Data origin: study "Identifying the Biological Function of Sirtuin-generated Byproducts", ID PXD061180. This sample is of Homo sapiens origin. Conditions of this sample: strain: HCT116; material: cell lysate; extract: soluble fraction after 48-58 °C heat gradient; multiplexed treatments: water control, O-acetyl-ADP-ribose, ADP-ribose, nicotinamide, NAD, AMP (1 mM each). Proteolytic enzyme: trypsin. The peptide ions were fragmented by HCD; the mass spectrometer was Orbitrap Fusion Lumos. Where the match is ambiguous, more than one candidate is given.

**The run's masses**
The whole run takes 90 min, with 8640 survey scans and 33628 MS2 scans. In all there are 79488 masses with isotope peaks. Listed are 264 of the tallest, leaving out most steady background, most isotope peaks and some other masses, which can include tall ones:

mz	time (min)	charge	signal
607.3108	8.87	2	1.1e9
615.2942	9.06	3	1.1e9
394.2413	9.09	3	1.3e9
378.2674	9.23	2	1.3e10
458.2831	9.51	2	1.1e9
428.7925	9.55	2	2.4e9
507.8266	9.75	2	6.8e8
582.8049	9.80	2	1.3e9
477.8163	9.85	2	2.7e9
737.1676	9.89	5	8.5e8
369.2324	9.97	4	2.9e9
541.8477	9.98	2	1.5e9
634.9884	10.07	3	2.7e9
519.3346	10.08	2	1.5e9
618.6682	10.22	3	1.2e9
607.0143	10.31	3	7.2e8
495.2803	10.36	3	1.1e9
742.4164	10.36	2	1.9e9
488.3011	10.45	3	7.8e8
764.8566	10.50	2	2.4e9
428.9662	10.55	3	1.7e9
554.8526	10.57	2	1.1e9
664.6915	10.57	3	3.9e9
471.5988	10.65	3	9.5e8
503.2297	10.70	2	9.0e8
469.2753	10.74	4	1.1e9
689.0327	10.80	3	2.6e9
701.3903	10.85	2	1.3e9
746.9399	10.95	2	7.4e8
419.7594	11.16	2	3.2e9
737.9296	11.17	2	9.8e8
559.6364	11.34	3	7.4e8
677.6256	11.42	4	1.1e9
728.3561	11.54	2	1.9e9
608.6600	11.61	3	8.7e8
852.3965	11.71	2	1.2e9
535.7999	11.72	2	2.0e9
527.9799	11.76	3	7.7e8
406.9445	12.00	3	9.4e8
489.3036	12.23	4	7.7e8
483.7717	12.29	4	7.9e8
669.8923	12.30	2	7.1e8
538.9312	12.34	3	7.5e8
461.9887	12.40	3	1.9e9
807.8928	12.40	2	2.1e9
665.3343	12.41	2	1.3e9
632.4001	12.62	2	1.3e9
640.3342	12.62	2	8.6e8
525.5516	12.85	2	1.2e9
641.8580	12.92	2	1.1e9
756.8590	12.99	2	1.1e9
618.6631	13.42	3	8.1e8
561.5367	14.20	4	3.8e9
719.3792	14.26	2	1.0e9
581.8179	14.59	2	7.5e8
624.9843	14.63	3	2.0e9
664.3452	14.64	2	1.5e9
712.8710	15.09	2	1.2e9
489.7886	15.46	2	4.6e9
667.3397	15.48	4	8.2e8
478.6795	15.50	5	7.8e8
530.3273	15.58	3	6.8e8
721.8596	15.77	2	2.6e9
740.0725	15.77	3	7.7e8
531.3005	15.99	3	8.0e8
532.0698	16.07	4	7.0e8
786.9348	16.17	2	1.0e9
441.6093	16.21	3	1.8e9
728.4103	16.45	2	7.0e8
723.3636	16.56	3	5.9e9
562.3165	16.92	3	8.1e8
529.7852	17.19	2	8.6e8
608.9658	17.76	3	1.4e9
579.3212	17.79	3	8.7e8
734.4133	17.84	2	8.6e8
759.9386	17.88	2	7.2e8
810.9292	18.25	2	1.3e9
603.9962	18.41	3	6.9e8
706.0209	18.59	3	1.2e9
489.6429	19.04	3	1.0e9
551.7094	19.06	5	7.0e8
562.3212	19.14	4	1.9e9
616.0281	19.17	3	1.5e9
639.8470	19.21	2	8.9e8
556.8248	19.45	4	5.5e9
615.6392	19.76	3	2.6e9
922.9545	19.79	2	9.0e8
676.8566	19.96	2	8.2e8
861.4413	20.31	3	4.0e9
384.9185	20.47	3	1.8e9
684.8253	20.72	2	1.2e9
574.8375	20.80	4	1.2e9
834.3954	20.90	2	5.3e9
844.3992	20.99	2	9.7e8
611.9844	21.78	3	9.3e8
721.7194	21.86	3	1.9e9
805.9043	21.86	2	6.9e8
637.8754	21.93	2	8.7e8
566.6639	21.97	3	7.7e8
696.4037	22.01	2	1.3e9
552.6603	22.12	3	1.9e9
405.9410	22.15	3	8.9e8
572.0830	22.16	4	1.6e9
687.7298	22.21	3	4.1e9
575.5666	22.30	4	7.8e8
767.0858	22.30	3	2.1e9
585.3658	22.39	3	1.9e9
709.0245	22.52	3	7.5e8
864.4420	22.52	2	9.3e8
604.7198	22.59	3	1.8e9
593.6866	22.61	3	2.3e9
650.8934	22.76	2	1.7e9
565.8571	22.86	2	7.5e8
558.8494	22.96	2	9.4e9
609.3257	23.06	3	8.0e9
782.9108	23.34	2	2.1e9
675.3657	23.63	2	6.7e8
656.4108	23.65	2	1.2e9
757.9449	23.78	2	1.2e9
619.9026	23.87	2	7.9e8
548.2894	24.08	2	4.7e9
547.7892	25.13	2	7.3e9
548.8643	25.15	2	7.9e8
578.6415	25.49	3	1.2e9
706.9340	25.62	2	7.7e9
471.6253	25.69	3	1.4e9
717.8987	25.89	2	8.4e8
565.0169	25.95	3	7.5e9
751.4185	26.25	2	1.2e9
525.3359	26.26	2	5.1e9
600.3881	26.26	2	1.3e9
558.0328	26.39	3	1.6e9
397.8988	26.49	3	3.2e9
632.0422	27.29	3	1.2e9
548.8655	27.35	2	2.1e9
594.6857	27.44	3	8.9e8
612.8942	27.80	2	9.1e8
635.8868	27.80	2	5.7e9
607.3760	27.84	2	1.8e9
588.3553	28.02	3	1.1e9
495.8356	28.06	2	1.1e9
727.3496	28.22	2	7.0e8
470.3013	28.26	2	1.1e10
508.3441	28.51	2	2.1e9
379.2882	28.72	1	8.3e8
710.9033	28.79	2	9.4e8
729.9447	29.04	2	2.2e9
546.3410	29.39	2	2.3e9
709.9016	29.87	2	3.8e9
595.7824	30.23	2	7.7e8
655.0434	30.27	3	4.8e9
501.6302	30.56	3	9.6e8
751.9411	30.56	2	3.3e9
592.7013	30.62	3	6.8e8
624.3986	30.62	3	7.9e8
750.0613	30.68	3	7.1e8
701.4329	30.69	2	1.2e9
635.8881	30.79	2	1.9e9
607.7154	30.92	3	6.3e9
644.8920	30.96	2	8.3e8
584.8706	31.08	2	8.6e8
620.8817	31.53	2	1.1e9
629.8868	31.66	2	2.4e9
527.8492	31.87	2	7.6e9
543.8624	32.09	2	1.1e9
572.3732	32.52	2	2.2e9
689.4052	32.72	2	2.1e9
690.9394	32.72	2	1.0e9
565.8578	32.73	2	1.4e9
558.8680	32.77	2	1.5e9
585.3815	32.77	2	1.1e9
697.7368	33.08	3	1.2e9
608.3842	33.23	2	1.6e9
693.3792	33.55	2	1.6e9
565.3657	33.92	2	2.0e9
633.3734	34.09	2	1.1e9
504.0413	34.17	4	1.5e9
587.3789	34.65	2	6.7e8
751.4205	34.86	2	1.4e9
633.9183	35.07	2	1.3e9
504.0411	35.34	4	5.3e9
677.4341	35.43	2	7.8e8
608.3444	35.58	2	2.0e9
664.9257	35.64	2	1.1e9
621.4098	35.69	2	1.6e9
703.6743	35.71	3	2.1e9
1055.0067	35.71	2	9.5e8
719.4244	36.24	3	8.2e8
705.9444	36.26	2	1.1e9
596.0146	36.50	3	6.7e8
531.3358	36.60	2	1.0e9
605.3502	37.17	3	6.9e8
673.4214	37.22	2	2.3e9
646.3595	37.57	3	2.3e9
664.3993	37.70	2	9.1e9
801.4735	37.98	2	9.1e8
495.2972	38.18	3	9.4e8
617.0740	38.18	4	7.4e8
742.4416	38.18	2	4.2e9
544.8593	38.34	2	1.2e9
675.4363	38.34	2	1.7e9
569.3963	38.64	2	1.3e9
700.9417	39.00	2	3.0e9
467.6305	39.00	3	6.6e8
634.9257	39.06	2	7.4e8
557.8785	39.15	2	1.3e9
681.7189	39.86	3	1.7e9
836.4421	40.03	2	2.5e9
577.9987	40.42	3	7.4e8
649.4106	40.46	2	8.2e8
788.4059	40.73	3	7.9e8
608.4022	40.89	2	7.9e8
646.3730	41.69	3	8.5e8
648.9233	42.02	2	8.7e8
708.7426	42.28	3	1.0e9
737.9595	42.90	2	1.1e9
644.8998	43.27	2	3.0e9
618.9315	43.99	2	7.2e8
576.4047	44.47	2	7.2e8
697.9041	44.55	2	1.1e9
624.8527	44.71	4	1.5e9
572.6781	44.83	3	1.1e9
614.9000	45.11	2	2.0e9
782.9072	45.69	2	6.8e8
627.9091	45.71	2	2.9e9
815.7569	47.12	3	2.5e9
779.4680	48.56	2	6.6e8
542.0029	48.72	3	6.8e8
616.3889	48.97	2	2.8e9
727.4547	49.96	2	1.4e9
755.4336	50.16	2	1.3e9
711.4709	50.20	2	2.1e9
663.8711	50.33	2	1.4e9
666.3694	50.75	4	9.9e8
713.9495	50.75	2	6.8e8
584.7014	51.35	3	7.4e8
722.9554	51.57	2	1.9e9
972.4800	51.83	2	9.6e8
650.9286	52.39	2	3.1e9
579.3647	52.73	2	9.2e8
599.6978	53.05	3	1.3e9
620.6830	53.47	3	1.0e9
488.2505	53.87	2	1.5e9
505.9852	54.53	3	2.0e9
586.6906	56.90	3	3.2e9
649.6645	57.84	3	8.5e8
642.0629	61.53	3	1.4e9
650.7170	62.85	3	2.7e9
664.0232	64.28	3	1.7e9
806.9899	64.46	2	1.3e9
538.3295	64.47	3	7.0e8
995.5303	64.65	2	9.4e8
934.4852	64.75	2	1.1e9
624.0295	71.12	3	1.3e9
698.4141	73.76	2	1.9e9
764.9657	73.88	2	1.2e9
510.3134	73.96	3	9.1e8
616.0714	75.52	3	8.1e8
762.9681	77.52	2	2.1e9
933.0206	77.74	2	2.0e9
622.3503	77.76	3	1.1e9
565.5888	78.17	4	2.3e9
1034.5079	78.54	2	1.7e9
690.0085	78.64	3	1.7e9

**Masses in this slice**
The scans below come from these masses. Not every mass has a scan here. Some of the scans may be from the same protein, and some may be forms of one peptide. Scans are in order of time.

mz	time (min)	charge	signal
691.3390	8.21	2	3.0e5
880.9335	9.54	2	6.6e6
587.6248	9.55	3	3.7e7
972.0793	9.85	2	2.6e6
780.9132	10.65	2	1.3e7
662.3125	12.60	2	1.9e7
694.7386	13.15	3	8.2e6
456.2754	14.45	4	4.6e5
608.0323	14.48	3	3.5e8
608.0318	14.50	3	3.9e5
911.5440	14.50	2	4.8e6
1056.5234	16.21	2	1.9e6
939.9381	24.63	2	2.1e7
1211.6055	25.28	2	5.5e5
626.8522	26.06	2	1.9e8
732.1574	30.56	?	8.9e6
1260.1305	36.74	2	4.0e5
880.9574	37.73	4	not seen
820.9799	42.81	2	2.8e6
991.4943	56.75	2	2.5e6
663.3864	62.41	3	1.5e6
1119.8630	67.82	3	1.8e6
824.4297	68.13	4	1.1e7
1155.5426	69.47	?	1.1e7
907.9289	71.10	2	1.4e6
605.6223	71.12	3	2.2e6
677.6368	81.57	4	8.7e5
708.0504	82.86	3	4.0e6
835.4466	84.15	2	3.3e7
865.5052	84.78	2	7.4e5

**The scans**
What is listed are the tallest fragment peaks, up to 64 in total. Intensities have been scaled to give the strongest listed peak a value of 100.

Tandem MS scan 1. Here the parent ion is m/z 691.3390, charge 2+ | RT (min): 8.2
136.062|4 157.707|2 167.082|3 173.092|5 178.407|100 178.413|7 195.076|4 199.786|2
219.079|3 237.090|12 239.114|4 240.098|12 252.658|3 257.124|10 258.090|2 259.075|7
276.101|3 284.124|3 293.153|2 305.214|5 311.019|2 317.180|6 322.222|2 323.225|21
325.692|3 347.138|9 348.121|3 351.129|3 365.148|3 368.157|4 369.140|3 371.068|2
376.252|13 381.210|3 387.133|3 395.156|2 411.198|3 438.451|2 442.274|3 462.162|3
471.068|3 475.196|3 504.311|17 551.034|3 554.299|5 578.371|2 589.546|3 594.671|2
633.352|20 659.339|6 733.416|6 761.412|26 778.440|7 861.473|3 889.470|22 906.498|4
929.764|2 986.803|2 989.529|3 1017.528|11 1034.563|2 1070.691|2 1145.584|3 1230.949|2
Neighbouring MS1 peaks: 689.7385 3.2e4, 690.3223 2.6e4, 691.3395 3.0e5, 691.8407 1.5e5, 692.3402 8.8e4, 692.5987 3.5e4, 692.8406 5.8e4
Peaks accounted for: {"237.090": "y2 +M[Oxidation]A", "365.148": "y3 +Q", "376.252": "b1 +[TMTpro]-A", "504.311": "b2 +Q", "633.352": "b3 +E", "761.412": "b4 +Q", "889.470": "b5 +Q", "1017.528": "b6 +Q", "1145.584": "b7 +Q", "173.092": "y2-CH4SO", "219.079": "y2-H2O", "347.138": "y3-H2O", "348.121": "y3-NH3", "475.196": "y4-H2O", "733.416": "a4", "861.473": "a5", "989.529": "a6", "659.339": "precursor-CH4SO²⁺", "305.214": "cleaved tag"}
Call: [TMTpro]-AQEQQQQM[Oxidation]A
ID confidence: 99%
From: Ribosome-binding protein 1 (RRBP1, Q9P2E9)

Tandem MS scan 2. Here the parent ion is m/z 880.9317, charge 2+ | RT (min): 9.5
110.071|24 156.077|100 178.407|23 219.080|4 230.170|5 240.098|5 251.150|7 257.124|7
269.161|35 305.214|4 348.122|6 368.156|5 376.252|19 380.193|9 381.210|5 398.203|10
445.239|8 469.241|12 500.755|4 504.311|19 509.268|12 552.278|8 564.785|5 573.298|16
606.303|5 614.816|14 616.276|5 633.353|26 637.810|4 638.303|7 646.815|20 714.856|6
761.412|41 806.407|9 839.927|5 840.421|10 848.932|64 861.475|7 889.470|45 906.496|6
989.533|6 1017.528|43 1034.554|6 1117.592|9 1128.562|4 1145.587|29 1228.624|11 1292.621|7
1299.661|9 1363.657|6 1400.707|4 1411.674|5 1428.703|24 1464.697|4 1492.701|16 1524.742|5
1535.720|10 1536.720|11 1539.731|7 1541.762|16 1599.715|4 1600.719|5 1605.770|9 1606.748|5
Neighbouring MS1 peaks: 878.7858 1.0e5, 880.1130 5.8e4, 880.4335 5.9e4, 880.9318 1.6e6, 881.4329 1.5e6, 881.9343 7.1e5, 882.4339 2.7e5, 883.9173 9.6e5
Against scan 1, this peptide measures about 379.19 Da heavier. Recurring here: that scan's b1, b2, b3, b4, b5, b6 and b7. Moved by the same mass: that scan's y2 to 616.276 (y5 here).
Peaks accounted for: {"156.077": "y1 +H", "269.161": "y2 +L", "398.203": "y3 +E", "469.241": "y4 +A", "616.276": "y5 +M[Oxidation]", "376.252": "b1 +[TMTpro]-A", "504.311": "b2 +Q", "633.353": "b3 +E", "761.412": "b4 +Q", "889.470": "b5 +Q", "1017.528": "b6 +Q", "1145.587": "b7 +Q", "1292.621": "b8 +M[Oxidation]", "1363.657": "b9 +A", "1492.701": "b10 +E", "251.150": "y2-H2O", "380.193": "y3-H2O", "552.278": "y5-CH4SO", "1128.562": "b7-NH3", "1228.624": "b8-CH4SO", "1299.661": "b9-CH4SO", "1428.703": "b10-CH4SO", "861.475": "a5", "989.533": "a6", "1117.592": "a7", "848.932": "precursor-CH4SO²⁺", "219.080": "internal-M[Oxidation]A", "257.124": "internal-QQ", "348.122": "internal-M[Oxidation]AE", "110.071": "imm(H)", "305.214": "cleaved tag"}
Call: [TMTpro]-AQEQQQQM[Oxidation]AELH
ID confidence: 99%
From: Ribosome-binding protein 1 (RRBP1, Q9P2E9)

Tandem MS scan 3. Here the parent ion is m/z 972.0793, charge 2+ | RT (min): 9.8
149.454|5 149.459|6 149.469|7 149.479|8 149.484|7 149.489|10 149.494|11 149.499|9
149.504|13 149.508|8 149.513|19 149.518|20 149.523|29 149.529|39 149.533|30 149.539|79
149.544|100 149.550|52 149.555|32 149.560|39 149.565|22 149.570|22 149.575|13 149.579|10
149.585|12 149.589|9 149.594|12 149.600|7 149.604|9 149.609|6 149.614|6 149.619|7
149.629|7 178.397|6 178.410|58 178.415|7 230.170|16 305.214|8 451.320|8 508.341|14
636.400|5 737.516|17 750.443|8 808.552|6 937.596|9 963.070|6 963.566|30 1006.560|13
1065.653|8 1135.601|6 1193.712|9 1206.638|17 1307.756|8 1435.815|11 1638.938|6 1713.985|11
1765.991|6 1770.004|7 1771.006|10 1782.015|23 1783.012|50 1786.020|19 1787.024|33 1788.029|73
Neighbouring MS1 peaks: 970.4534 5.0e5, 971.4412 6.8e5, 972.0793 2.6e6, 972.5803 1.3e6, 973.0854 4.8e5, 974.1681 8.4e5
Peaks accounted for: {"451.320": "y1 +K[TMTpro]", "508.341": "y2 +G", "636.400": "y3 +Q", "750.443": "y4 +N", "1006.560": "y7 +GAQ", "1135.601": "y8 +E", "1206.638": "y9 +A", "737.516": "b1 +[TMTpro]-K[TMTpro]", "808.552": "b2 +A", "937.596": "b3 +E", "1065.653": "b5 +GA", "1193.712": "b6 +Q", "1307.756": "b7 +N", "1435.815": "b8 +Q", "963.070": "precursor-H2O²⁺", "963.566": "precursor-NH3²⁺", "305.214": "cleaved tag"}
Call: [TMTpro]-K[TMTpro]AEGAQNQGK[TMTpro]
ID confidence: 90%
From: Ribosome-binding protein 1 (RRBP1, Q9P2E9)

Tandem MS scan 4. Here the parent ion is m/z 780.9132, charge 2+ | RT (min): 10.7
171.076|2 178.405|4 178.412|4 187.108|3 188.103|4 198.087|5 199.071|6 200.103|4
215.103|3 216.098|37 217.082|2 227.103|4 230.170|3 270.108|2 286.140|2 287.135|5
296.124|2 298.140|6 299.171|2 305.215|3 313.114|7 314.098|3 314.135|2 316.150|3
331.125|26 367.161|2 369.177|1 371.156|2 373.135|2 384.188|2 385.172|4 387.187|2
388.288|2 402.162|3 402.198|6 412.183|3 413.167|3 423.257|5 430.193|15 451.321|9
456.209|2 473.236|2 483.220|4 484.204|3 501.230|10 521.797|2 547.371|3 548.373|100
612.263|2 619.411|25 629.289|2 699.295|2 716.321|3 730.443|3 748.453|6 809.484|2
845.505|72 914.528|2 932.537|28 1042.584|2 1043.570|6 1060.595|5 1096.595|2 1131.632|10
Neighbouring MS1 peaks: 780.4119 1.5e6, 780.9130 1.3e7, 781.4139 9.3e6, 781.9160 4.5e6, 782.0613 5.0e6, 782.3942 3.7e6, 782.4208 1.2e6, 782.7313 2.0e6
Peaks accounted for: {"451.321": "y1 +K[TMTpro]", "548.373": "y2 +P", "619.411": "y3 +A", "748.453": "y4 +E", "845.505": "y5 +P", "932.537": "y6 +S", "1060.595": "y7 +Q", "1131.632": "y8 +A", "216.098": "b2 +NT", "331.125": "b3 +D", "430.193": "b4 +V", "501.230": "b5 +A", "629.289": "b6 +Q", "716.321": "b7 +S", "730.443": "y4-H2O", "914.528": "y6-H2O", "1042.584": "y7-H2O", "1043.570": "y7-NH3", "521.797": "y7-H2O²⁺", "198.087": "b2-H2O", "199.071": "b2-NH3", "313.114": "b3-H2O", "314.098": "b3-NH3", "412.183": "b4-H2O", "413.167": "b4-NH3", "483.220": "b5-H2O", "484.204": "b5-NH3", "612.263": "b6-NH3", "699.295": "b7-NH3", "188.103": "a2", "402.198": "a4", "473.236": "a5", "187.108": "internal-DV-CO", "200.103": "internal-AQ", "215.103": "internal-DV", "217.082": "internal-TD", "227.103": "internal-PE", "286.140": "internal-DVA", "287.135": "internal-AQS", "296.124": "internal-SPE-H2O", "298.140": "internal-PEA", "299.171": "internal-VAQ", "314.135": "internal-SPE", "316.150": "internal-TDV", "384.188": "internal-AQSP", "385.172": "internal-SPEA", "387.187": "internal-TDVA", "305.215": "cleaved tag"}
Call: NTDVAQSPEAPK[TMTpro]
ID confidence: 99%
From: Ribosome-binding protein 1 (RRBP1, Q9P2E9)

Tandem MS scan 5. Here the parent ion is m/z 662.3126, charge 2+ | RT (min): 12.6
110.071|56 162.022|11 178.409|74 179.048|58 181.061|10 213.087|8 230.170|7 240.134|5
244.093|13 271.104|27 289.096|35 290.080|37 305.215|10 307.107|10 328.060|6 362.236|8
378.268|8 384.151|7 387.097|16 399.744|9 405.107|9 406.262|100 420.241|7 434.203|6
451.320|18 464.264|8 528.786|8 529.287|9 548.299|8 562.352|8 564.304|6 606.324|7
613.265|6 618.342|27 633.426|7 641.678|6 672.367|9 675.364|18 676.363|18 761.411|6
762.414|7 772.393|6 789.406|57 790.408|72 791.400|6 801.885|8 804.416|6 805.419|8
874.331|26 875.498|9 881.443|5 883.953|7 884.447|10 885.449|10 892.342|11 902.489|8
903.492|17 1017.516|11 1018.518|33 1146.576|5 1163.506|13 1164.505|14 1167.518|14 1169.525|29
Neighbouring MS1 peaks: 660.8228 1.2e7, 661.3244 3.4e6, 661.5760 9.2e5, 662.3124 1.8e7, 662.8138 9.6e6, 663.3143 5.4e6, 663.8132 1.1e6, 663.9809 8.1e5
Peaks accounted for: {"179.048": "y1 +C[Carbamidomethyl]", "307.107": "y2 +Q", "406.262": "b1 +[TMTpro]-T", "618.342": "b3 +PD", "675.364": "b4 +G", "789.406": "b5 +N", "902.489": "b6 +L", "1017.516": "b7 +D", "289.096": "y2-H2O", "290.080": "y2-NH3", "405.107": "y3-NH3", "378.268": "a1", "761.411": "a5", "384.151": "internal-PDGN", "305.215": "cleaved tag"}
Call: [TMTpro]-TPDGNLDQC[Carbamidomethyl]
ID confidence: 99%
From: High affinity cationic amino acid transporter 1 (SLC7A1, P30825)

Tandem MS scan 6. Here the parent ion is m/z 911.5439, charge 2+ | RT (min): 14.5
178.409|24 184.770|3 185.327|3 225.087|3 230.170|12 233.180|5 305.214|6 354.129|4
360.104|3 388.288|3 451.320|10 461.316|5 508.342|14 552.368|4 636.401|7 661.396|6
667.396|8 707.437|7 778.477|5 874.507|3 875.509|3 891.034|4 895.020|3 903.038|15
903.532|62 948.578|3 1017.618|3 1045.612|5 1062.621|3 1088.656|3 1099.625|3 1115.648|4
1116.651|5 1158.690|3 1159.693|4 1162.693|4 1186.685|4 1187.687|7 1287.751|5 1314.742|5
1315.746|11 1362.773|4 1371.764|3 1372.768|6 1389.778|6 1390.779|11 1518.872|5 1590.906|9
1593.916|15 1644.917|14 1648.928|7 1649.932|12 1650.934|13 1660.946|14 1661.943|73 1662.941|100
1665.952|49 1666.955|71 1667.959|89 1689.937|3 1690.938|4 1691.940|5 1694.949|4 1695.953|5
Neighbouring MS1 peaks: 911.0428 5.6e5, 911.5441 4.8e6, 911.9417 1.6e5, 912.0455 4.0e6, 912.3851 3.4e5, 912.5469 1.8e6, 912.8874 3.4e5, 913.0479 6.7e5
Peaks accounted for: {"451.320": "y1 +K[TMTpro]", "508.342": "y2 +G", "636.401": "y3 +Q", "707.437": "y4 +A", "778.477": "y5 +A", "948.578": "y7 +GL", "1062.621": "y8 +N", "461.316": "b1 +[TMTpro]-R", "661.396": "b3 +AE", "874.507": "b5 +VN", "1115.648": "b8 +GLA", "1186.685": "b9 +A", "1314.742": "b10 +Q", "1371.764": "b11 +G", "1158.690": "a9", "903.038": "precursor-NH3²⁺", "305.214": "cleaved tag", "875.509": "b5+i", "1116.651": "b8+i", "1159.693": "a9+i"}
Call: [TMTpro]-RAEVNGLAAQGK[TMTpro]
ID confidence: 90%
From: Fructose-bisphosphate aldolase C (ALDOC, P09972)

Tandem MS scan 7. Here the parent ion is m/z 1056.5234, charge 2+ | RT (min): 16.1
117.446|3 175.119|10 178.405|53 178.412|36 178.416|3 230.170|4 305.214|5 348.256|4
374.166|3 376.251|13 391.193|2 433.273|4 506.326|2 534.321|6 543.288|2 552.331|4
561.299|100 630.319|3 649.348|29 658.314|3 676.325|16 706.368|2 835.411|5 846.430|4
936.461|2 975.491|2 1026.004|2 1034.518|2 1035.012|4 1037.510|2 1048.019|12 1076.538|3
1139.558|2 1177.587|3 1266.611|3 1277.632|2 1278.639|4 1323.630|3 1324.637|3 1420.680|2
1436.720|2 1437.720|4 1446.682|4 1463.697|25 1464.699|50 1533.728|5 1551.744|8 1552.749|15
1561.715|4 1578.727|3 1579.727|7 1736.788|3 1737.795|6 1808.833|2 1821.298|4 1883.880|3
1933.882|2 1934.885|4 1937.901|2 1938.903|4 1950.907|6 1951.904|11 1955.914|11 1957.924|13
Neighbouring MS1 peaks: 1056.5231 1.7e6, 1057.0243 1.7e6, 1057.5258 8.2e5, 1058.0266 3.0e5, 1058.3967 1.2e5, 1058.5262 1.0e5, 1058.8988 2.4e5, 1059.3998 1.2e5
Peaks accounted for: {"175.119": "y1 +R", "391.193": "y3 +SE", "561.299": "y5 +GL", "676.325": "y6 +D", "846.430": "y8 +GL", "1277.632": "y12", "1463.697": "y14 +GE", "1578.727": "y15 +D", "1736.788": "y17 +GT", "376.251": "b1 +[TMTpro]-A", "433.273": "b2 +G", "534.321": "b3 +T", "649.348": "b4 +D", "706.368": "b5 +G", "835.411": "b6 +E", "936.461": "b7 +T", "1037.510": "b8 +T", "1266.611": "b10 +TQ", "1323.630": "b11 +G", "1436.720": "b12 +L", "1551.744": "b13 +D", "374.166": "y3-NH3", "543.288": "y5-H2O", "658.314": "y6-H2O", "630.319": "y12-H2O²⁺", "1446.682": "y14-NH3", "1533.728": "b13-H2O", "348.256": "a1", "506.326": "a3", "305.214": "cleaved tag", "1324.637": "b11+i", "1437.720": "b12+i", "1552.749": "b13+i", "1737.795": "y17+i"}
Call: [TMTpro]-AGTDGETTTQGLDGLSER
ID confidence: 99%
From: Fructose-bisphosphate aldolase C (ALDOC, P09972)

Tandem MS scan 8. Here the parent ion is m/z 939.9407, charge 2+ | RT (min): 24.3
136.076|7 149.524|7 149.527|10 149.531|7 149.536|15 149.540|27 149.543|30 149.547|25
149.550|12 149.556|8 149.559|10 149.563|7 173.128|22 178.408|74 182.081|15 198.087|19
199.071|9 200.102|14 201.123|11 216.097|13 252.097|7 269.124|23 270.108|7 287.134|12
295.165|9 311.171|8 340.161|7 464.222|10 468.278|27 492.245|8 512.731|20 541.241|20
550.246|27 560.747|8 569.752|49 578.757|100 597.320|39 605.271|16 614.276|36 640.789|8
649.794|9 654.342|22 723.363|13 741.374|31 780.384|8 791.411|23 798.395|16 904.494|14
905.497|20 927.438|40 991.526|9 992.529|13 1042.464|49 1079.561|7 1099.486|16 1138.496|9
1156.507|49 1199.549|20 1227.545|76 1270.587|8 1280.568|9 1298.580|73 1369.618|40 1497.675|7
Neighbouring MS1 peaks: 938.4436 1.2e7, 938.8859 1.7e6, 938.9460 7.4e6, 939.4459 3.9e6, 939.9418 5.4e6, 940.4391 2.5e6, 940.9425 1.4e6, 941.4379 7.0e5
Peaks accounted for: {"182.081": "y1 +Y", "295.165": "y2 +L", "723.363": "y7", "780.384": "y8 +G", "1138.496": "y12", "468.278": "b1 +[TMTpro]-Y", "597.320": "b2 +E", "654.342": "b3 +G", "741.374": "b4 +S", "798.395": "b5 +G", "927.438": "b6 +E", "1042.464": "b7 +D", "1099.486": "b8 +G", "1156.507": "b9 +G", "1227.545": "b10 +A", "1298.580": "b11 +A", "1369.618": "b12 +A", "1497.675": "b13 +Q", "492.245": "y4-H2O", "1280.568": "b11-H2O", "1199.549": "a10", "1270.587": "a11", "173.128": "internal-SL-CO", "198.087": "internal-QS-H2O", "200.102": "internal-AQ", "201.123": "internal-SL", "216.097": "internal-QS", "269.124": "internal-AQS-H2O", "287.134": "internal-AQS", "136.076": "imm(Y)"}
Call: [TMTpro]-YEGSGEDGGAAAQSLY
ID confidence: 99%
From: Fructose-bisphosphate aldolase C (ALDOC, P09972)

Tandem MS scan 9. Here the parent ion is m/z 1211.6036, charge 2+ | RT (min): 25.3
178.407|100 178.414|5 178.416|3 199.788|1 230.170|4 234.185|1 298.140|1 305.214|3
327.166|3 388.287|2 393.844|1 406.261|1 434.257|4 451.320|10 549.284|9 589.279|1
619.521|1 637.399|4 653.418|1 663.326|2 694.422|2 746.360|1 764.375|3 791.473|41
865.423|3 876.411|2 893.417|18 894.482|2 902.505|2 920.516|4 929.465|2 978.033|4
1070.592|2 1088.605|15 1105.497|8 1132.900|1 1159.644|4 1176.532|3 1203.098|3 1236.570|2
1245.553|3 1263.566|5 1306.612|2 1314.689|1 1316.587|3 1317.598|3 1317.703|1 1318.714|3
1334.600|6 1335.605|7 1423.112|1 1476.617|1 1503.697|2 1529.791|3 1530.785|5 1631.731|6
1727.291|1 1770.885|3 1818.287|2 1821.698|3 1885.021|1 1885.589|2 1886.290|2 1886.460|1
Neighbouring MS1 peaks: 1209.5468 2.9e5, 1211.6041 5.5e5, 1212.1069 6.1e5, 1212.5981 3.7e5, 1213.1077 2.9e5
Peaks accounted for: {"451.320": "y1 +K[TMTpro]", "637.399": "y2 +W", "694.422": "y3 +G", "791.473": "y4 +P", "920.516": "y5 +E", "1088.605": "y7 +PA", "1159.644": "y8 +A", "1317.703": "y10 +AS", "1529.791": "y12 +PD", "434.257": "b1 +[TMTpro]-E", "549.284": "b2 +N[Deamidated]", "663.326": "b4 +GG", "764.375": "b5 +T", "893.417": "b6 +E", "1105.497": "b8 +PD", "1176.532": "b9 +A", "1263.566": "b10 +S", "1334.600": "b11 +A", "1631.731": "b14 +PAE", "902.505": "y5-H2O", "1070.592": "y7-H2O", "589.279": "b3-NH3", "746.360": "b5-H2O", "1245.553": "b10-H2O", "1316.587": "b11-H2O", "406.261": "a1", "865.423": "a6", "1306.612": "a11", "1203.098": "precursor-NH3²⁺", "298.140": "internal-PAE", "327.166": "internal-ASAP", "305.214": "cleaved tag", "1317.598": "b11-H2O+i", "1335.605": "b11+i", "1530.785": "y12+i"}
Call: [TMTpro]-EN[Deamidated]GGTEPDASAPAEPGWK[TMTpro]
ID confidence: 99%
From: Zinc finger C3HC-type protein 1 (ZC3HC1, Q86WB0)

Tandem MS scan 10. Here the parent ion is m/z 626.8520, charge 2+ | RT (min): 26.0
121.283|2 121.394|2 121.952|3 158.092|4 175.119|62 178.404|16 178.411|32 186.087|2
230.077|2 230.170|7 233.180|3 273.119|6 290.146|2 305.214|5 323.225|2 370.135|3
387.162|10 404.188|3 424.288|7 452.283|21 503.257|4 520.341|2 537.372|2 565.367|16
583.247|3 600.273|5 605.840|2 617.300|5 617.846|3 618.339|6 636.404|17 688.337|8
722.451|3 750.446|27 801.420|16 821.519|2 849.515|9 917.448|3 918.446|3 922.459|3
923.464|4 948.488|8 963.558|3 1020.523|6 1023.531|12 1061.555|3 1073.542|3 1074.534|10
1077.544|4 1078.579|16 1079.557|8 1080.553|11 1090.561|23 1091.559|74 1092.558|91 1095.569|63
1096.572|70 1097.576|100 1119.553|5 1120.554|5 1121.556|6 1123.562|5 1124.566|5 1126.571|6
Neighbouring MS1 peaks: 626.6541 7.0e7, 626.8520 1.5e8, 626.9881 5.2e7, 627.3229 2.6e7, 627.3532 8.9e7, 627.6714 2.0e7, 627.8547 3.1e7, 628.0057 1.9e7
Peaks accounted for: {"175.119": "y1 +R", "290.146": "y2 +D", "404.188": "y3 +N", "503.257": "y4 +V", "617.300": "y5 +N", "688.337": "y6 +A", "801.420": "y7 +L", "452.283": "b1 +[TMTpro]-F", "565.367": "b2 +L", "636.404": "b3 +A", "750.446": "b4 +N", "849.515": "b5 +V", "963.558": "b6 +N", "1078.579": "b7 +D", "158.092": "y1-NH3", "273.119": "y2-NH3", "387.162": "y3-NH3", "600.273": "y5-NH3", "1061.555": "b7-NH3", "424.288": "a1", "537.372": "a2", "722.451": "a4", "821.519": "a5", "617.846": "precursor-H2O²⁺", "618.339": "precursor-NH3²⁺", "305.214": "cleaved tag"}
Call: [TMTpro]-FLANVNDR
ID confidence: 99%
From: High affinity cationic amino acid transporter 1 (SLC7A1, P30825)

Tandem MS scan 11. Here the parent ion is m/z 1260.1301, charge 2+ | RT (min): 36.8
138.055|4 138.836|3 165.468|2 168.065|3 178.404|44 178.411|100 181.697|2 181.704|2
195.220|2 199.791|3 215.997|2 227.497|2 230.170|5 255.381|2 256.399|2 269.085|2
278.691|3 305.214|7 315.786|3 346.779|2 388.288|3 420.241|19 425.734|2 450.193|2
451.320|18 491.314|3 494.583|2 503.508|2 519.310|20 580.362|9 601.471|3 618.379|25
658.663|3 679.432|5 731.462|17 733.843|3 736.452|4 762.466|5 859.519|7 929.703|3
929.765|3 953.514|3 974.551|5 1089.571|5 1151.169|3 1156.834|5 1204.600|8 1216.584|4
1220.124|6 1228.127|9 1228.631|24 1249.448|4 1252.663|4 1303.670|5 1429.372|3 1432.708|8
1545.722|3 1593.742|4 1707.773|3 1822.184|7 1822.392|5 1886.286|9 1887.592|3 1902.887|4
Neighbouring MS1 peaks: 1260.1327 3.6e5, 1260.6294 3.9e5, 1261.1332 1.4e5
Peaks accounted for: {"451.320": "y1 +K[TMTpro]", "580.362": "y2 +E", "679.432": "y3 +V", "1216.584": "y7", "1545.722": "y10 +DDV", "420.241": "b1 +[TMTpro]-D", "519.310": "b2 +V", "618.379": "b3 +V", "731.462": "b4 +I", "859.519": "b5 +Q", "974.551": "b6 +D", "1089.571": "b7 +D", "1204.600": "b8 +D", "1303.670": "b9 +V", "1432.708": "b10 +E", "762.466": "y4-CH4SO", "491.314": "a2", "1228.127": "precursor-CH4SO²⁺", "305.214": "cleaved tag", "1228.631": "precursor-CH4SO²⁺+i"}
Call: [TMTpro]-DVVIQDDDVEC[Carbamidomethyl]TM[Oxidation]VEK[TMTpro]
ID confidence: 99%
From: Protein kinase C alpha type (PRKCA, P17252) (or a close relative)

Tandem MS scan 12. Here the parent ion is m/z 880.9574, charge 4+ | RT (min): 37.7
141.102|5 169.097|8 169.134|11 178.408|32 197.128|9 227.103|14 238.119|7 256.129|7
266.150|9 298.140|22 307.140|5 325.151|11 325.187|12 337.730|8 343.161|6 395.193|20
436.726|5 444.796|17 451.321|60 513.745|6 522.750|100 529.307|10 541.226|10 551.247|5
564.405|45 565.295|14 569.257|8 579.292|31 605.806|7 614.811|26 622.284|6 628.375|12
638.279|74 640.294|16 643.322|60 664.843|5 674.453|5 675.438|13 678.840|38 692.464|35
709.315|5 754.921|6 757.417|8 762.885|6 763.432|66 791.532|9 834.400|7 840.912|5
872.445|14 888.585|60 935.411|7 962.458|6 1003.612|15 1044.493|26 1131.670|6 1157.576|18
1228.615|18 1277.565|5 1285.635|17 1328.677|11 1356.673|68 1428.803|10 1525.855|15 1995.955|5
Peaks accounted for: {"451.321": "y1 +K[TMTpro]", "564.405": "y2 +L", "692.464": "y3 +Q", "791.532": "y4 +V", "888.585": "y5 +P", "444.796": "y5²⁺", "1003.612": "y6 +D", "1131.670": "y7 +Q", "1428.803": "y10 +PAE", "1525.855": "y11 +P", "763.432": "y11²⁺", "529.307": "b2 +[TMTpro]-SH", "628.375": "b3 +V", "757.417": "b4 +E", "872.445": "b5 +D", "436.726": "b5²⁺", "1044.493": "b7 +GD", "522.750": "b7²⁺", "1157.576": "b8 +I", "579.292": "b8²⁺", "1228.615": "b9 +A", "614.811": "b9²⁺", "1285.635": "b10 +G", "643.322": "b10²⁺", "1356.673": "b11 +A", "678.840": "b11²⁺", "762.885": "b13²⁺ +PA", "1995.955": "b18", "674.453": "y3-H2O", "675.438": "y3-NH3", "754.921": "y11-NH3²⁺", "513.745": "b7-H2O²⁺", "605.806": "b9-H2O²⁺", "840.912": "b15-H2O²⁺", "1328.677": "a11", "141.102": "internal-AP-CO", "169.097": "internal-AP", "169.134": "internal-PV-CO", "197.128": "internal-PV", "227.103": "internal-PE", "238.119": "internal-PAS-H2O", "256.129": "internal-PAS", "266.150": "internal-APP", "298.140": "internal-PEA", "325.187": "internal-PVQ", "343.161": "internal-PASS", "395.193": "internal-PEAP", "541.226": "internal-PAEQD", "569.257": "internal-PASSPE", "638.279": "internal-PPAEQD"}
Call: [TMTpro]-SHVEDGDIAGAPASSPEAPPAEQDPVQLK[TMTpro]
ID confidence: 99%
From: Ribosome-binding protein 1 (RRBP1, Q9P2E9)

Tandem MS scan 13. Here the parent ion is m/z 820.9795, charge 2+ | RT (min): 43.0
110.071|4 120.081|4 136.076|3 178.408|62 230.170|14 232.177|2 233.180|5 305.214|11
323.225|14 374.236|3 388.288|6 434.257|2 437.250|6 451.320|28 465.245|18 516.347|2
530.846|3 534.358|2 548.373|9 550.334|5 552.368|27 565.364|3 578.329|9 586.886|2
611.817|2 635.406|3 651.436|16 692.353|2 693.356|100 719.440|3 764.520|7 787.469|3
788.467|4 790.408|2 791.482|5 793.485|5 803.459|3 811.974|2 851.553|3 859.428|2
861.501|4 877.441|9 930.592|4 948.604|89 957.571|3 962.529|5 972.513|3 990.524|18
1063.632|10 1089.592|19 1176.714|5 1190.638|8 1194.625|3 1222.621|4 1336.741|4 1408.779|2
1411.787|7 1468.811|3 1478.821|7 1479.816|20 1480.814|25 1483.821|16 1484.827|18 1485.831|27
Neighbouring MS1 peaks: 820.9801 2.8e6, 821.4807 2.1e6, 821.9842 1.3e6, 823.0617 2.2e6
Peaks accounted for: {"451.320": "y1 +K[TMTpro]", "552.368": "y2 +T", "651.436": "y3 +V", "764.520": "y4 +L", "851.553": "y5 +S", "948.604": "y6 +P", "1063.632": "y7 +D", "1176.714": "y8 +L", "465.245": "b1 +[TMTpro]-C[Carbamidomethyl]", "578.329": "b2 +L", "693.356": "b3 +D", "790.408": "b4 +P", "877.441": "b5 +S", "990.524": "b6 +L", "1089.592": "b7 +V", "1190.638": "b8 +T", "534.358": "y2-H2O", "930.592": "y6-H2O", "859.428": "b5-H2O", "972.513": "b6-H2O", "437.250": "a1", "550.334": "a2", "962.529": "a6", "811.974": "precursor-H2O²⁺", "305.214": "cleaved tag"}
Call: [TMTpro]-C[Carbamidomethyl]LDPSLVTK[TMTpro]
ID confidence: 99%
From: Signal recognition particle subunit SRP68 (SRP68, Q9UHB9)

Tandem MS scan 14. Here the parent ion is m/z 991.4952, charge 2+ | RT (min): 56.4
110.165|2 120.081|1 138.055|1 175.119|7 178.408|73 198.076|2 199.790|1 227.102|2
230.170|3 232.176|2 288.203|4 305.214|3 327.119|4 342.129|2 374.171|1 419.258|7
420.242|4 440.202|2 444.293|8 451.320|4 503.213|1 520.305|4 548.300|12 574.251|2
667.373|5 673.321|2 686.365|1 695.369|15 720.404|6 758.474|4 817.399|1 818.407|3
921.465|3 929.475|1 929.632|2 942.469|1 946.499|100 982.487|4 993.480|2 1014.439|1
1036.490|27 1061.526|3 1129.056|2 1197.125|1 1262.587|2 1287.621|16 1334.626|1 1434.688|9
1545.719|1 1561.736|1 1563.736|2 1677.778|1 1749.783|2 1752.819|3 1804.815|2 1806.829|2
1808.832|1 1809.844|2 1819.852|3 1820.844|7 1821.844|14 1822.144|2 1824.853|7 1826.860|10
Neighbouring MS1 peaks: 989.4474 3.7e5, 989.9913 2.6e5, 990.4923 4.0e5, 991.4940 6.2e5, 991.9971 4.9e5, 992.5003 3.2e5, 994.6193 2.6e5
Peaks accounted for: {"175.119": "y1 +R", "444.293": "y4 +AVV", "720.404": "y6 +FE", "946.499": "y8 +PE", "1061.526": "y9 +D", "1287.621": "y11 +PE", "1434.688": "y12 +F", "1563.736": "y13 +E", "419.258": "b1 +[TMTpro]-N", "548.300": "b2 +E", "695.369": "b3 +F", "921.465": "b5 +PE", "1036.490": "b6 +D", "1262.587": "b8 +PE", "929.475": "y8-NH3", "1545.719": "y13-H2O", "520.305": "a2", "667.373": "a3", "982.487": "precursor-H2O²⁺", "227.102": "internal-PE", "342.129": "internal-PED", "374.171": "internal-EFP", "503.213": "internal-EFPE", "574.251": "internal-PEFEA", "673.321": "internal-PEFEAV", "120.081": "imm(F)", "305.214": "cleaved tag"}
Call: [TMTpro]-NEFPEDPEFEAVVR
ID confidence: 99%
From: Phosphatidylinositol 4-kinase type 2-alpha (PI4K2A, Q9BTU6)

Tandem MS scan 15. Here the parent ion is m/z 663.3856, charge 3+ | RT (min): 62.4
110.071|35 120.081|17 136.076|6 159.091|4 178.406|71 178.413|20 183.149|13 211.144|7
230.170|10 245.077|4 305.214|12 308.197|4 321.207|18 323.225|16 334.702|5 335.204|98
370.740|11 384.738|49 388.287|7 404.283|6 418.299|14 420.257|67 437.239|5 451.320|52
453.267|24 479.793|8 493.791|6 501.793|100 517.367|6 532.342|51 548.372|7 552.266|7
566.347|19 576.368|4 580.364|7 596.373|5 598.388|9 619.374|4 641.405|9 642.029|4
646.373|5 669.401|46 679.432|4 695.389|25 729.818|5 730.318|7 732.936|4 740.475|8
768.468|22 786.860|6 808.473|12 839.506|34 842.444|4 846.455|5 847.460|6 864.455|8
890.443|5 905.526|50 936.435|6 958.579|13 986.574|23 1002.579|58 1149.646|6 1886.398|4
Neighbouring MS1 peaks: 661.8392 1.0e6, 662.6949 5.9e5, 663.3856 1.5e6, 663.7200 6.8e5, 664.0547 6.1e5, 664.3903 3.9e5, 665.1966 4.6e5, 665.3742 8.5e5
Peaks accounted for: {"451.320": "y1 +K[TMTpro]", "566.347": "y2 +D", "695.389": "y3 +E", "808.473": "y4 +L", "905.526": "y5 +P", "453.267": "y5²⁺", "1002.579": "y6 +P", "501.793": "y6²⁺", "1149.646": "y7 +F", "418.299": "b1 +[TMTpro]-L", "532.342": "b2 +N", "669.401": "b3 +H", "335.204": "b3²⁺", "768.468": "b4 +V", "384.738": "b4²⁺", "839.506": "b5 +A", "420.257": "b5²⁺", "986.574": "b6 +F", "493.791": "b6²⁺", "641.405": "a3", "740.475": "a4", "958.579": "a6", "183.149": "internal-PL-CO", "211.144": "internal-PL", "245.077": "internal-ED", "308.197": "internal-PPL", "437.239": "internal-PPLE", "552.266": "internal-PPLED", "110.071": "imm(H)", "120.081": "imm(F)", "305.214": "cleaved tag"}
Call: [TMTpro]-LNHVAFPPLEDK[TMTpro]
ID confidence: 99%
From: Signal recognition particle subunit SRP68 (SRP68, Q9UHB9)

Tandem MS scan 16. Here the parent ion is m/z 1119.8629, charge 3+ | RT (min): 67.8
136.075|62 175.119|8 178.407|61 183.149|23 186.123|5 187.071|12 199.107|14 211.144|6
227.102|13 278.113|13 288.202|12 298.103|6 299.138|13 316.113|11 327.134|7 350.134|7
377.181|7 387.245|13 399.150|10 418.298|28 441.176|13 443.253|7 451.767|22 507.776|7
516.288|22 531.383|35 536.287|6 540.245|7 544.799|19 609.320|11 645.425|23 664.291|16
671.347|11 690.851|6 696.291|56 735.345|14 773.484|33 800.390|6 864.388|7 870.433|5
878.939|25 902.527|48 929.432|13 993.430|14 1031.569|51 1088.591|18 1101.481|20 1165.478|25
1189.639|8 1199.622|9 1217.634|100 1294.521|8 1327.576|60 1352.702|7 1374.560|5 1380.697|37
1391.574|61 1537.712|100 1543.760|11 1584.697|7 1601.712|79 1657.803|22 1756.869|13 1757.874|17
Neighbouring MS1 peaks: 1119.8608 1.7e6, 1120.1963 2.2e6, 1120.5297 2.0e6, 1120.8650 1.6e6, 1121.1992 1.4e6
Peaks accounted for: {"175.119": "y1 +R", "288.202": "y2 +L", "735.345": "y6", "864.388": "y7 +E", "993.430": "y8 +E", "1165.478": "y10 +GD", "1294.521": "y11 +E", "1391.574": "y12 +P", "696.291": "y12²⁺", "1601.712": "y14 +PI", "418.298": "b1 +[TMTpro]-L", "531.383": "b2 +L", "645.425": "b3 +N", "773.484": "b4 +Q", "902.527": "b5 +E", "1031.569": "b6 +E", "1088.591": "b7 +G", "1217.634": "b8 +E", "1380.697": "b9 +Y", "1543.760": "b10 +Y", "1657.803": "b11 +N", "1756.869": "b12 +V", "671.347": "y6-CH4SO", "800.390": "y7-CH4SO", "929.432": "y8-CH4SO", "1101.481": "y10-CH4SO", "1327.576": "y12-CH4SO", "664.291": "y12-CH4SO²⁺", "1537.712": "y14-CH4SO", "1584.697": "y14-NH3", "1199.622": "b8-H2O", "1189.639": "a8", "1352.702": "a9", "183.149": "internal-PI-CO", "187.071": "internal-EG", "199.107": "internal-PE-CO", "211.144": "internal-PI", "227.102": "internal-PE", "278.113": "internal-YN", "298.103": "internal-EEG-H2O", "299.138": "internal-YY-CO", "316.113": "internal-EEG", "327.134": "internal-YY", "350.134": "internal-GEY", "377.181": "internal-YNV", "399.150": "internal-PEGD", "441.176": "internal-YYN", "540.245": "internal-YYNV", "136.075": "imm(Y)", "1757.874": "b12+i"}
Call: [TMTpro]-LLNQEEGEYYNVPIPEGDEEGNM[Oxidation]ELR
ID confidence: 99%
From: Protein kinase C alpha type (PRKCA, P17252)

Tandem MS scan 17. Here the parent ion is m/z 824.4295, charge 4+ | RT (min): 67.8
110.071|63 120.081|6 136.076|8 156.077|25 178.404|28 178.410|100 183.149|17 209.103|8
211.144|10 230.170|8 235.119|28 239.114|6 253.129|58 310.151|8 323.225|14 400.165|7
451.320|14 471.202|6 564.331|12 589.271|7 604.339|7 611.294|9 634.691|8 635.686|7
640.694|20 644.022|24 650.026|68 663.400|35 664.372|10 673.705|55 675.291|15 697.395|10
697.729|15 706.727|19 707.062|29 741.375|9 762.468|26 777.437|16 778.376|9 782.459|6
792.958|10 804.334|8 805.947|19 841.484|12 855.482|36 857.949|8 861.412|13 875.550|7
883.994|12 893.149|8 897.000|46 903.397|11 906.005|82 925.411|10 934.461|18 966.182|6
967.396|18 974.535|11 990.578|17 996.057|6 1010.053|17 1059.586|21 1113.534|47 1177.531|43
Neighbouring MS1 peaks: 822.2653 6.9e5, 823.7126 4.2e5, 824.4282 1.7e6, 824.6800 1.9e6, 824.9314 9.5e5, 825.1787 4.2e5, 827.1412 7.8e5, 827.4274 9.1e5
Peaks accounted for: none
Call: no peptide assigned

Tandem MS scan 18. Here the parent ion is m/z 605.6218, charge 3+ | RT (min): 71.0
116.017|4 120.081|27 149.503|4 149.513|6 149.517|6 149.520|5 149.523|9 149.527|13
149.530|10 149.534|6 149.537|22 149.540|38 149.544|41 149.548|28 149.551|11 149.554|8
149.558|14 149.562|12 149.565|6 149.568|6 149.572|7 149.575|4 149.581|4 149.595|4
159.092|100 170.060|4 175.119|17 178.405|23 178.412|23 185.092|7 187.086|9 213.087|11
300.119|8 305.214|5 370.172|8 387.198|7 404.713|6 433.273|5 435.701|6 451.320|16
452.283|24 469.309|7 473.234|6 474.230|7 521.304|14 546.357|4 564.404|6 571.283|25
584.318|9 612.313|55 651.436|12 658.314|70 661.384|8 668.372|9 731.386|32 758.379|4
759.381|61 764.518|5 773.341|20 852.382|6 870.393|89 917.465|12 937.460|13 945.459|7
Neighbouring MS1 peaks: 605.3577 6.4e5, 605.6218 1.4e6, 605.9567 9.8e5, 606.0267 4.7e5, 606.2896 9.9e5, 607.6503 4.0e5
Peaks accounted for: {"175.119": "y1 +R", "387.198": "y3 +PD", "474.230": "y4 +S", "571.283": "y5 +P", "658.314": "y6 +S", "773.341": "y7 +D", "870.393": "y8 +P", "435.701": "y8²⁺", "452.283": "b1 +[TMTpro]-F", "612.313": "b2 +C[Carbamidomethyl]", "759.381": "b3 +F", "945.459": "b4 +W", "370.172": "y3-NH3", "852.382": "y8-H2O", "584.318": "a2", "731.386": "a3", "917.465": "a4", "185.092": "internal-SP", "213.087": "internal-PD", "300.119": "internal-PDS", "120.081": "imm(F)", "159.092": "imm(W)", "305.214": "cleaved tag"}
Call: [TMTpro]-FC[Carbamidomethyl]FWPDSPSPDR
ID confidence: 99%
From: Zinc finger C3HC-type protein 1 (ZC3HC1, Q86WB0)

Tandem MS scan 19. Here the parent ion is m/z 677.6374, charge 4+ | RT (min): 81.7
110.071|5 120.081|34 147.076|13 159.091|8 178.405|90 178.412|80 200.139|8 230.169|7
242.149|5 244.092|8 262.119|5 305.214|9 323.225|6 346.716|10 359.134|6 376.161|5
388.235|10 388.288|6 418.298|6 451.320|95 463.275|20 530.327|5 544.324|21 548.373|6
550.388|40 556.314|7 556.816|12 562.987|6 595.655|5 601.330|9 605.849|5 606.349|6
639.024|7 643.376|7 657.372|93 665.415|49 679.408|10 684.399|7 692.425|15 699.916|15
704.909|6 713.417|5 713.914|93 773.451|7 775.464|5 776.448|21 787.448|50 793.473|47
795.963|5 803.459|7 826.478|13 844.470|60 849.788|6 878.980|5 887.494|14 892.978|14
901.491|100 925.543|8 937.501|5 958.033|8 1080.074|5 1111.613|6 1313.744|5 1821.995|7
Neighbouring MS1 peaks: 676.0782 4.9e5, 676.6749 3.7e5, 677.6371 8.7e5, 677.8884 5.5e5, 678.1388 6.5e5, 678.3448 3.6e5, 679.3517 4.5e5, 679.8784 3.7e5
Peaks accounted for: {"451.320": "y1 +K[TMTpro]", "550.388": "y2 +V", "665.415": "y3 +D", "793.473": "y4 +Q", "544.324": "b7²⁺", "1313.744": "b9 +PE", "657.372": "b9²⁺", "713.914": "b10²⁺ +I", "787.448": "b11²⁺ +F", "844.470": "b12²⁺ +N", "901.491": "b13²⁺ +N", "958.033": "b14²⁺ +I", "775.464": "y4-H2O", "776.448": "y4-NH3", "388.235": "y4-H2O²⁺", "704.909": "b10-H2O²⁺", "892.978": "b13-NH3²⁺", "242.149": "internal-IQ", "244.092": "internal-QD", "262.119": "internal-FN", "376.161": "internal-FNN", "120.081": "imm(F)", "305.214": "cleaved tag"}
Call: [TMTpro]-ETLRPSVPEIFNNIQDVK[TMTpro]
ID confidence: 99%
From: 1-phosphatidylinositol 4,5-bisphosphate phosphodiesterase eta-1 (PLCH1, Q4KWH8)
Another precursor seems to contribute: [TMTpro]-GFGIFVEGVEPGSK[TMTpro] [z=3] - b4 679.408, y4 692.425, b5 826.478, b6 925.543, b8 1111.613

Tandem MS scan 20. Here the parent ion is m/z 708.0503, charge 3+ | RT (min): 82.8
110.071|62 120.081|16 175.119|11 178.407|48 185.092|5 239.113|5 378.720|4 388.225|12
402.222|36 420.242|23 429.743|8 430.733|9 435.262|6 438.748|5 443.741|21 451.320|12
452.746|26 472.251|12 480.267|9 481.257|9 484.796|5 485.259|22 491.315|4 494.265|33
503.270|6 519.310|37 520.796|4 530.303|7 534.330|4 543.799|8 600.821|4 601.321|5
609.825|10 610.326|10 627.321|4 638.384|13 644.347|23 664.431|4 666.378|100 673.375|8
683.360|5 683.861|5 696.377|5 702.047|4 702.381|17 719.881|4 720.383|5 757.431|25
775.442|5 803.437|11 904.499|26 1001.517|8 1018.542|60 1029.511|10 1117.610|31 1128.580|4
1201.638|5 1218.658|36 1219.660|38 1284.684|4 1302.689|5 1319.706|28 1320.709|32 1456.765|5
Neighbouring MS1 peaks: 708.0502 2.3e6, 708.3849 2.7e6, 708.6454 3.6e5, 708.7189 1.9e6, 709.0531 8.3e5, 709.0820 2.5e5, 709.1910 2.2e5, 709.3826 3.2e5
Peaks accounted for: {"175.119": "y1 +R", "530.303": "y4 +QNL", "644.347": "y5 +N", "757.431": "y6 +I", "1018.542": "y8 +NF", "1117.610": "y9 +V", "1319.706": "y11 +TT", "1456.765": "y12 +H", "420.242": "b1 +[TMTpro]-D", "519.310": "b2 +V", "666.378": "b3 +F", "803.437": "b4 +H", "402.222": "b4²⁺", "452.746": "b5²⁺ +T", "503.270": "b6²⁺ +T", "609.825": "b8²⁺ +VN", "683.360": "b9²⁺ +F", "627.321": "y5-NH3", "1001.517": "y8-NH3", "1302.689": "y11-NH3", "719.881": "y12-H2O²⁺", "443.741": "b5-H2O²⁺", "494.265": "b6-H2O²⁺", "543.799": "b7-H2O²⁺", "600.821": "b8-H2O²⁺", "491.315": "a2", "638.384": "a3", "775.442": "a4", "702.047": "precursor-H2O³⁺", "702.381": "precursor-NH3³⁺", "239.113": "internal-HT", "110.071": "imm(H)", "120.081": "imm(F)", "601.321": "b8-H2O²⁺+i", "610.326": "b8²⁺+i", "683.861": "b9²⁺+i", "720.383": "y12-H2O²⁺+i", "1320.709": "y11+i"}
Call: [TMTpro]-DVFHTTVNFINQNLR
ID confidence: 99%
From: BH3-interacting domain death agonist (BID, P55957)

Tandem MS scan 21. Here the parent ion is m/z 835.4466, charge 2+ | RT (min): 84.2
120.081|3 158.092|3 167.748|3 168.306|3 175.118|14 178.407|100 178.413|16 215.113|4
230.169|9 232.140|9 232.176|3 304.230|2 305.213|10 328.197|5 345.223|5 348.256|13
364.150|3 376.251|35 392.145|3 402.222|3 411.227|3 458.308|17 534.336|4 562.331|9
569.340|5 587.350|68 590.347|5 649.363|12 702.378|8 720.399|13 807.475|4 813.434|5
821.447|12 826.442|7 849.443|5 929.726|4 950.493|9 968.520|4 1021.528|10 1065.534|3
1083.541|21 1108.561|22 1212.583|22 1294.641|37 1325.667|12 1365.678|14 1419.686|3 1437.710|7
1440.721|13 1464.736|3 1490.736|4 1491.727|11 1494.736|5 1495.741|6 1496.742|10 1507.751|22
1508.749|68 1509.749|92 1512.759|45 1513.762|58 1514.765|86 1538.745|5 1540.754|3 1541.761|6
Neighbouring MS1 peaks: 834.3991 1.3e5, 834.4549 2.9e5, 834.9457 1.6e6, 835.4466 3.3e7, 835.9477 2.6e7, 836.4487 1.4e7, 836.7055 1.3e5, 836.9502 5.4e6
Peaks accounted for: {"175.118": "y1 +R", "232.140": "y2 +G", "345.223": "y3 +I", "458.308": "y4 +L", "587.350": "y5 +E", "702.378": "y6 +D", "849.443": "y7 +F", "950.493": "y8 +T", "1021.528": "y9 +A", "1108.561": "y10 +S", "1294.641": "y11 +W", "376.251": "b1 +[TMTpro]-A", "562.331": "b2 +W", "649.363": "b3 +S", "720.399": "b4 +A", "821.447": "b5 +T", "968.520": "b6 +F", "1083.541": "b7 +D", "1212.583": "b8 +E", "1325.667": "b9 +L", "158.092": "y1-NH3", "215.113": "y2-NH3", "328.197": "y3-NH3", "569.340": "y5-H2O", "1065.534": "b7-H2O", "348.256": "a1", "534.336": "a2", "826.442": "precursor-H2O²⁺", "364.150": "internal-TFD", "392.145": "internal-FDE", "120.081": "imm(F)", "305.213": "cleaved tag"}
Call: [TMTpro]-AWSATFDELIGR
ID confidence: 99%
From: High affinity cationic amino acid transporter 1 (SLC7A1, P30825)

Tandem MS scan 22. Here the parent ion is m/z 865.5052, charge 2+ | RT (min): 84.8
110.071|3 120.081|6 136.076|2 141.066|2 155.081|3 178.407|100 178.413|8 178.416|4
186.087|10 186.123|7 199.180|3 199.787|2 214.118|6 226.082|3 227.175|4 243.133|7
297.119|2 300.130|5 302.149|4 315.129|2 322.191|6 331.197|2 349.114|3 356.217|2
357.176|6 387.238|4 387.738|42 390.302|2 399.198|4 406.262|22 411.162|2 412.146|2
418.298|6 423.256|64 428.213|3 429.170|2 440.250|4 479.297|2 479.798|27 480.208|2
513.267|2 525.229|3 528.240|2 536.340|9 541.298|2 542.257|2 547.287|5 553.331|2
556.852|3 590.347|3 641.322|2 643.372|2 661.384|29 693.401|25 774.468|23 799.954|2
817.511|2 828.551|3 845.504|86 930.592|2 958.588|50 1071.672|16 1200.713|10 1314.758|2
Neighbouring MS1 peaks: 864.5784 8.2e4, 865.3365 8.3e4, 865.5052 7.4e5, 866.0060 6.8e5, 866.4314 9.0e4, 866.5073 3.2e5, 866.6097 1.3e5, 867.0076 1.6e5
Peaks accounted for: {"406.262": "b1 +[TMTpro]-T", "590.347": "b3 +PS", "661.384": "b4 +A", "774.468": "b5 +L", "845.504": "b6 +A", "958.588": "b7 +I", "1071.672": "b8 +L", "1200.713": "b9 +E", "1314.758": "b10 +N", "513.267": "y5-NH3", "641.322": "y6-H2O", "643.372": "b4-H2O", "817.511": "a6", "930.592": "a7", "297.119": "internal-ENA-H2O", "300.130": "internal-NAN", "315.129": "internal-ENA", "356.217": "internal-ILE", "357.176": "internal-LEN", "399.198": "internal-NANV", "428.213": "internal-LENA", "429.170": "internal-ENAN", "440.250": "internal-PSALA", "553.331": "internal-PSALAI"}
Call: [TMTpro]-TPSALAILENANVL
ID confidence: 99%
From: Fructose-bisphosphate aldolase C (ALDOC, P09972)

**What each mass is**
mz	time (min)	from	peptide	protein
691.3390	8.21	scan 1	[TMTpro]-AQEQQQQM[Oxidation]A	RRBP1
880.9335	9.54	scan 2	[TMTpro]-AQEQQQQM[Oxidation]AELH	RRBP1
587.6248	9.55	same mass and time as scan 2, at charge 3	[TMTpro]-AQEQQQQM[Oxidation]AELH	RRBP1
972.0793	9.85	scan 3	[TMTpro]-K[TMTpro]AEGAQNQGK[TMTpro]	RRBP1
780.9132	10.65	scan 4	NTDVAQSPEAPK[TMTpro]	RRBP1
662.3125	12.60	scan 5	[TMTpro]-TPDGNLDQC[Carbamidomethyl]	SLC7A1
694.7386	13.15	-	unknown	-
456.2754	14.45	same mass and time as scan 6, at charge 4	[TMTpro]-RAEVNGLAAQGK[TMTpro]	ALDOC
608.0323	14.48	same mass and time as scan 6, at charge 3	[TMTpro]-RAEVNGLAAQGK[TMTpro]	ALDOC
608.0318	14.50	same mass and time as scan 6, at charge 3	[TMTpro]-RAEVNGLAAQGK[TMTpro]	ALDOC
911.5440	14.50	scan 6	[TMTpro]-RAEVNGLAAQGK[TMTpro]	ALDOC
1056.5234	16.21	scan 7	[TMTpro]-AGTDGETTTQGLDGLSER	ALDOC
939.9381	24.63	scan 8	[TMTpro]-YEGSGEDGGAAAQSLY	ALDOC
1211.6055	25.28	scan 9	[TMTpro]-EN[Deamidated]GGTEPDASAPAEPGWK[TMTpro]	ZC3HC1
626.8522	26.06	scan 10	[TMTpro]-FLANVNDR	SLC7A1
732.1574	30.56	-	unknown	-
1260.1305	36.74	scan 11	[TMTpro]-DVVIQDDDVEC[Carbamidomethyl]TM[Oxidation]VEK[TMTpro]	PRKCA (or a close relative)
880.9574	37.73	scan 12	[TMTpro]-SHVEDGDIAGAPASSPEAPPAEQDPVQLK[TMTpro]	RRBP1
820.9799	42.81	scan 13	[TMTpro]-C[Carbamidomethyl]LDPSLVTK[TMTpro]	SRP68
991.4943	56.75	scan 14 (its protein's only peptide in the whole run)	[TMTpro]-NEFPEDPEFEAVVR	PI4K2A (rests on one peptide)
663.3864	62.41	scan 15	[TMTpro]-LNHVAFPPLEDK[TMTpro]	SRP68
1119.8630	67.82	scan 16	[TMTpro]-LLNQEEGEYYNVPIPEGDEEGNM[Oxidation]ELR	PRKCA
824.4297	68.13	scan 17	unknown	-
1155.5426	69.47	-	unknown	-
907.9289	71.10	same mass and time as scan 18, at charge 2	[TMTpro]-FC[Carbamidomethyl]FWPDSPSPDR	ZC3HC1
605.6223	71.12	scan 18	[TMTpro]-FC[Carbamidomethyl]FWPDSPSPDR	ZC3HC1
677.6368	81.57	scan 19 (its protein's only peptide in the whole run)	[TMTpro]-ETLRPSVPEIFNNIQDVK[TMTpro]	PLCH1 (rests on one peptide)
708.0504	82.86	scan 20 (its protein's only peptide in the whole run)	[TMTpro]-DVFHTTVNFINQNLR	BID (rests on one peptide)
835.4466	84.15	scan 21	[TMTpro]-AWSATFDELIGR	SLC7A1
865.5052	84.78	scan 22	[TMTpro]-TPSALAILENANVL	ALDOC

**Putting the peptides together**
- Scans 1, 2, 3, 4 and 12: 5 peptides of Ribosome-binding protein 1 (RRBP1, Q9P2E9). These scans cover residues 261-270, 609-620, 908-919 and 1263-1291 of its 1410 residues.
- Scans 5, 10 and 21: 3 peptides of High affinity cationic amino acid transporter 1 (SLC7A1, P30825). These scans cover residues 131-142, 374-381 and 620-628 of its 629 residues.
- Scans 6, 7, 8 and 22: 4 peptides of Fructose-bisphosphate aldolase C (ALDOC, P09972). These scans cover residues 117-134, 158-171 and 331-358 of its 364 residues.
- Scans 9 and 18: 2 peptides of Zinc finger C3HC-type protein 1 (ZC3HC1, Q86WB0). These scans cover residues 155-166 and 442-459 of its 502 residues.
- Scans 11 and 16: 2 peptides of Protein kinase C alpha type (PRKCA, P17252). These scans cover residues 277-302 and 373-388 of its 672 residues. 1 of the peptides could also come from a close relative.
- Scans 13 and 15: 2 peptides of Signal recognition particle subunit SRP68 (SRP68, Q9UHB9). These scans cover residues 562-570 and 595-606 of its 627 residues.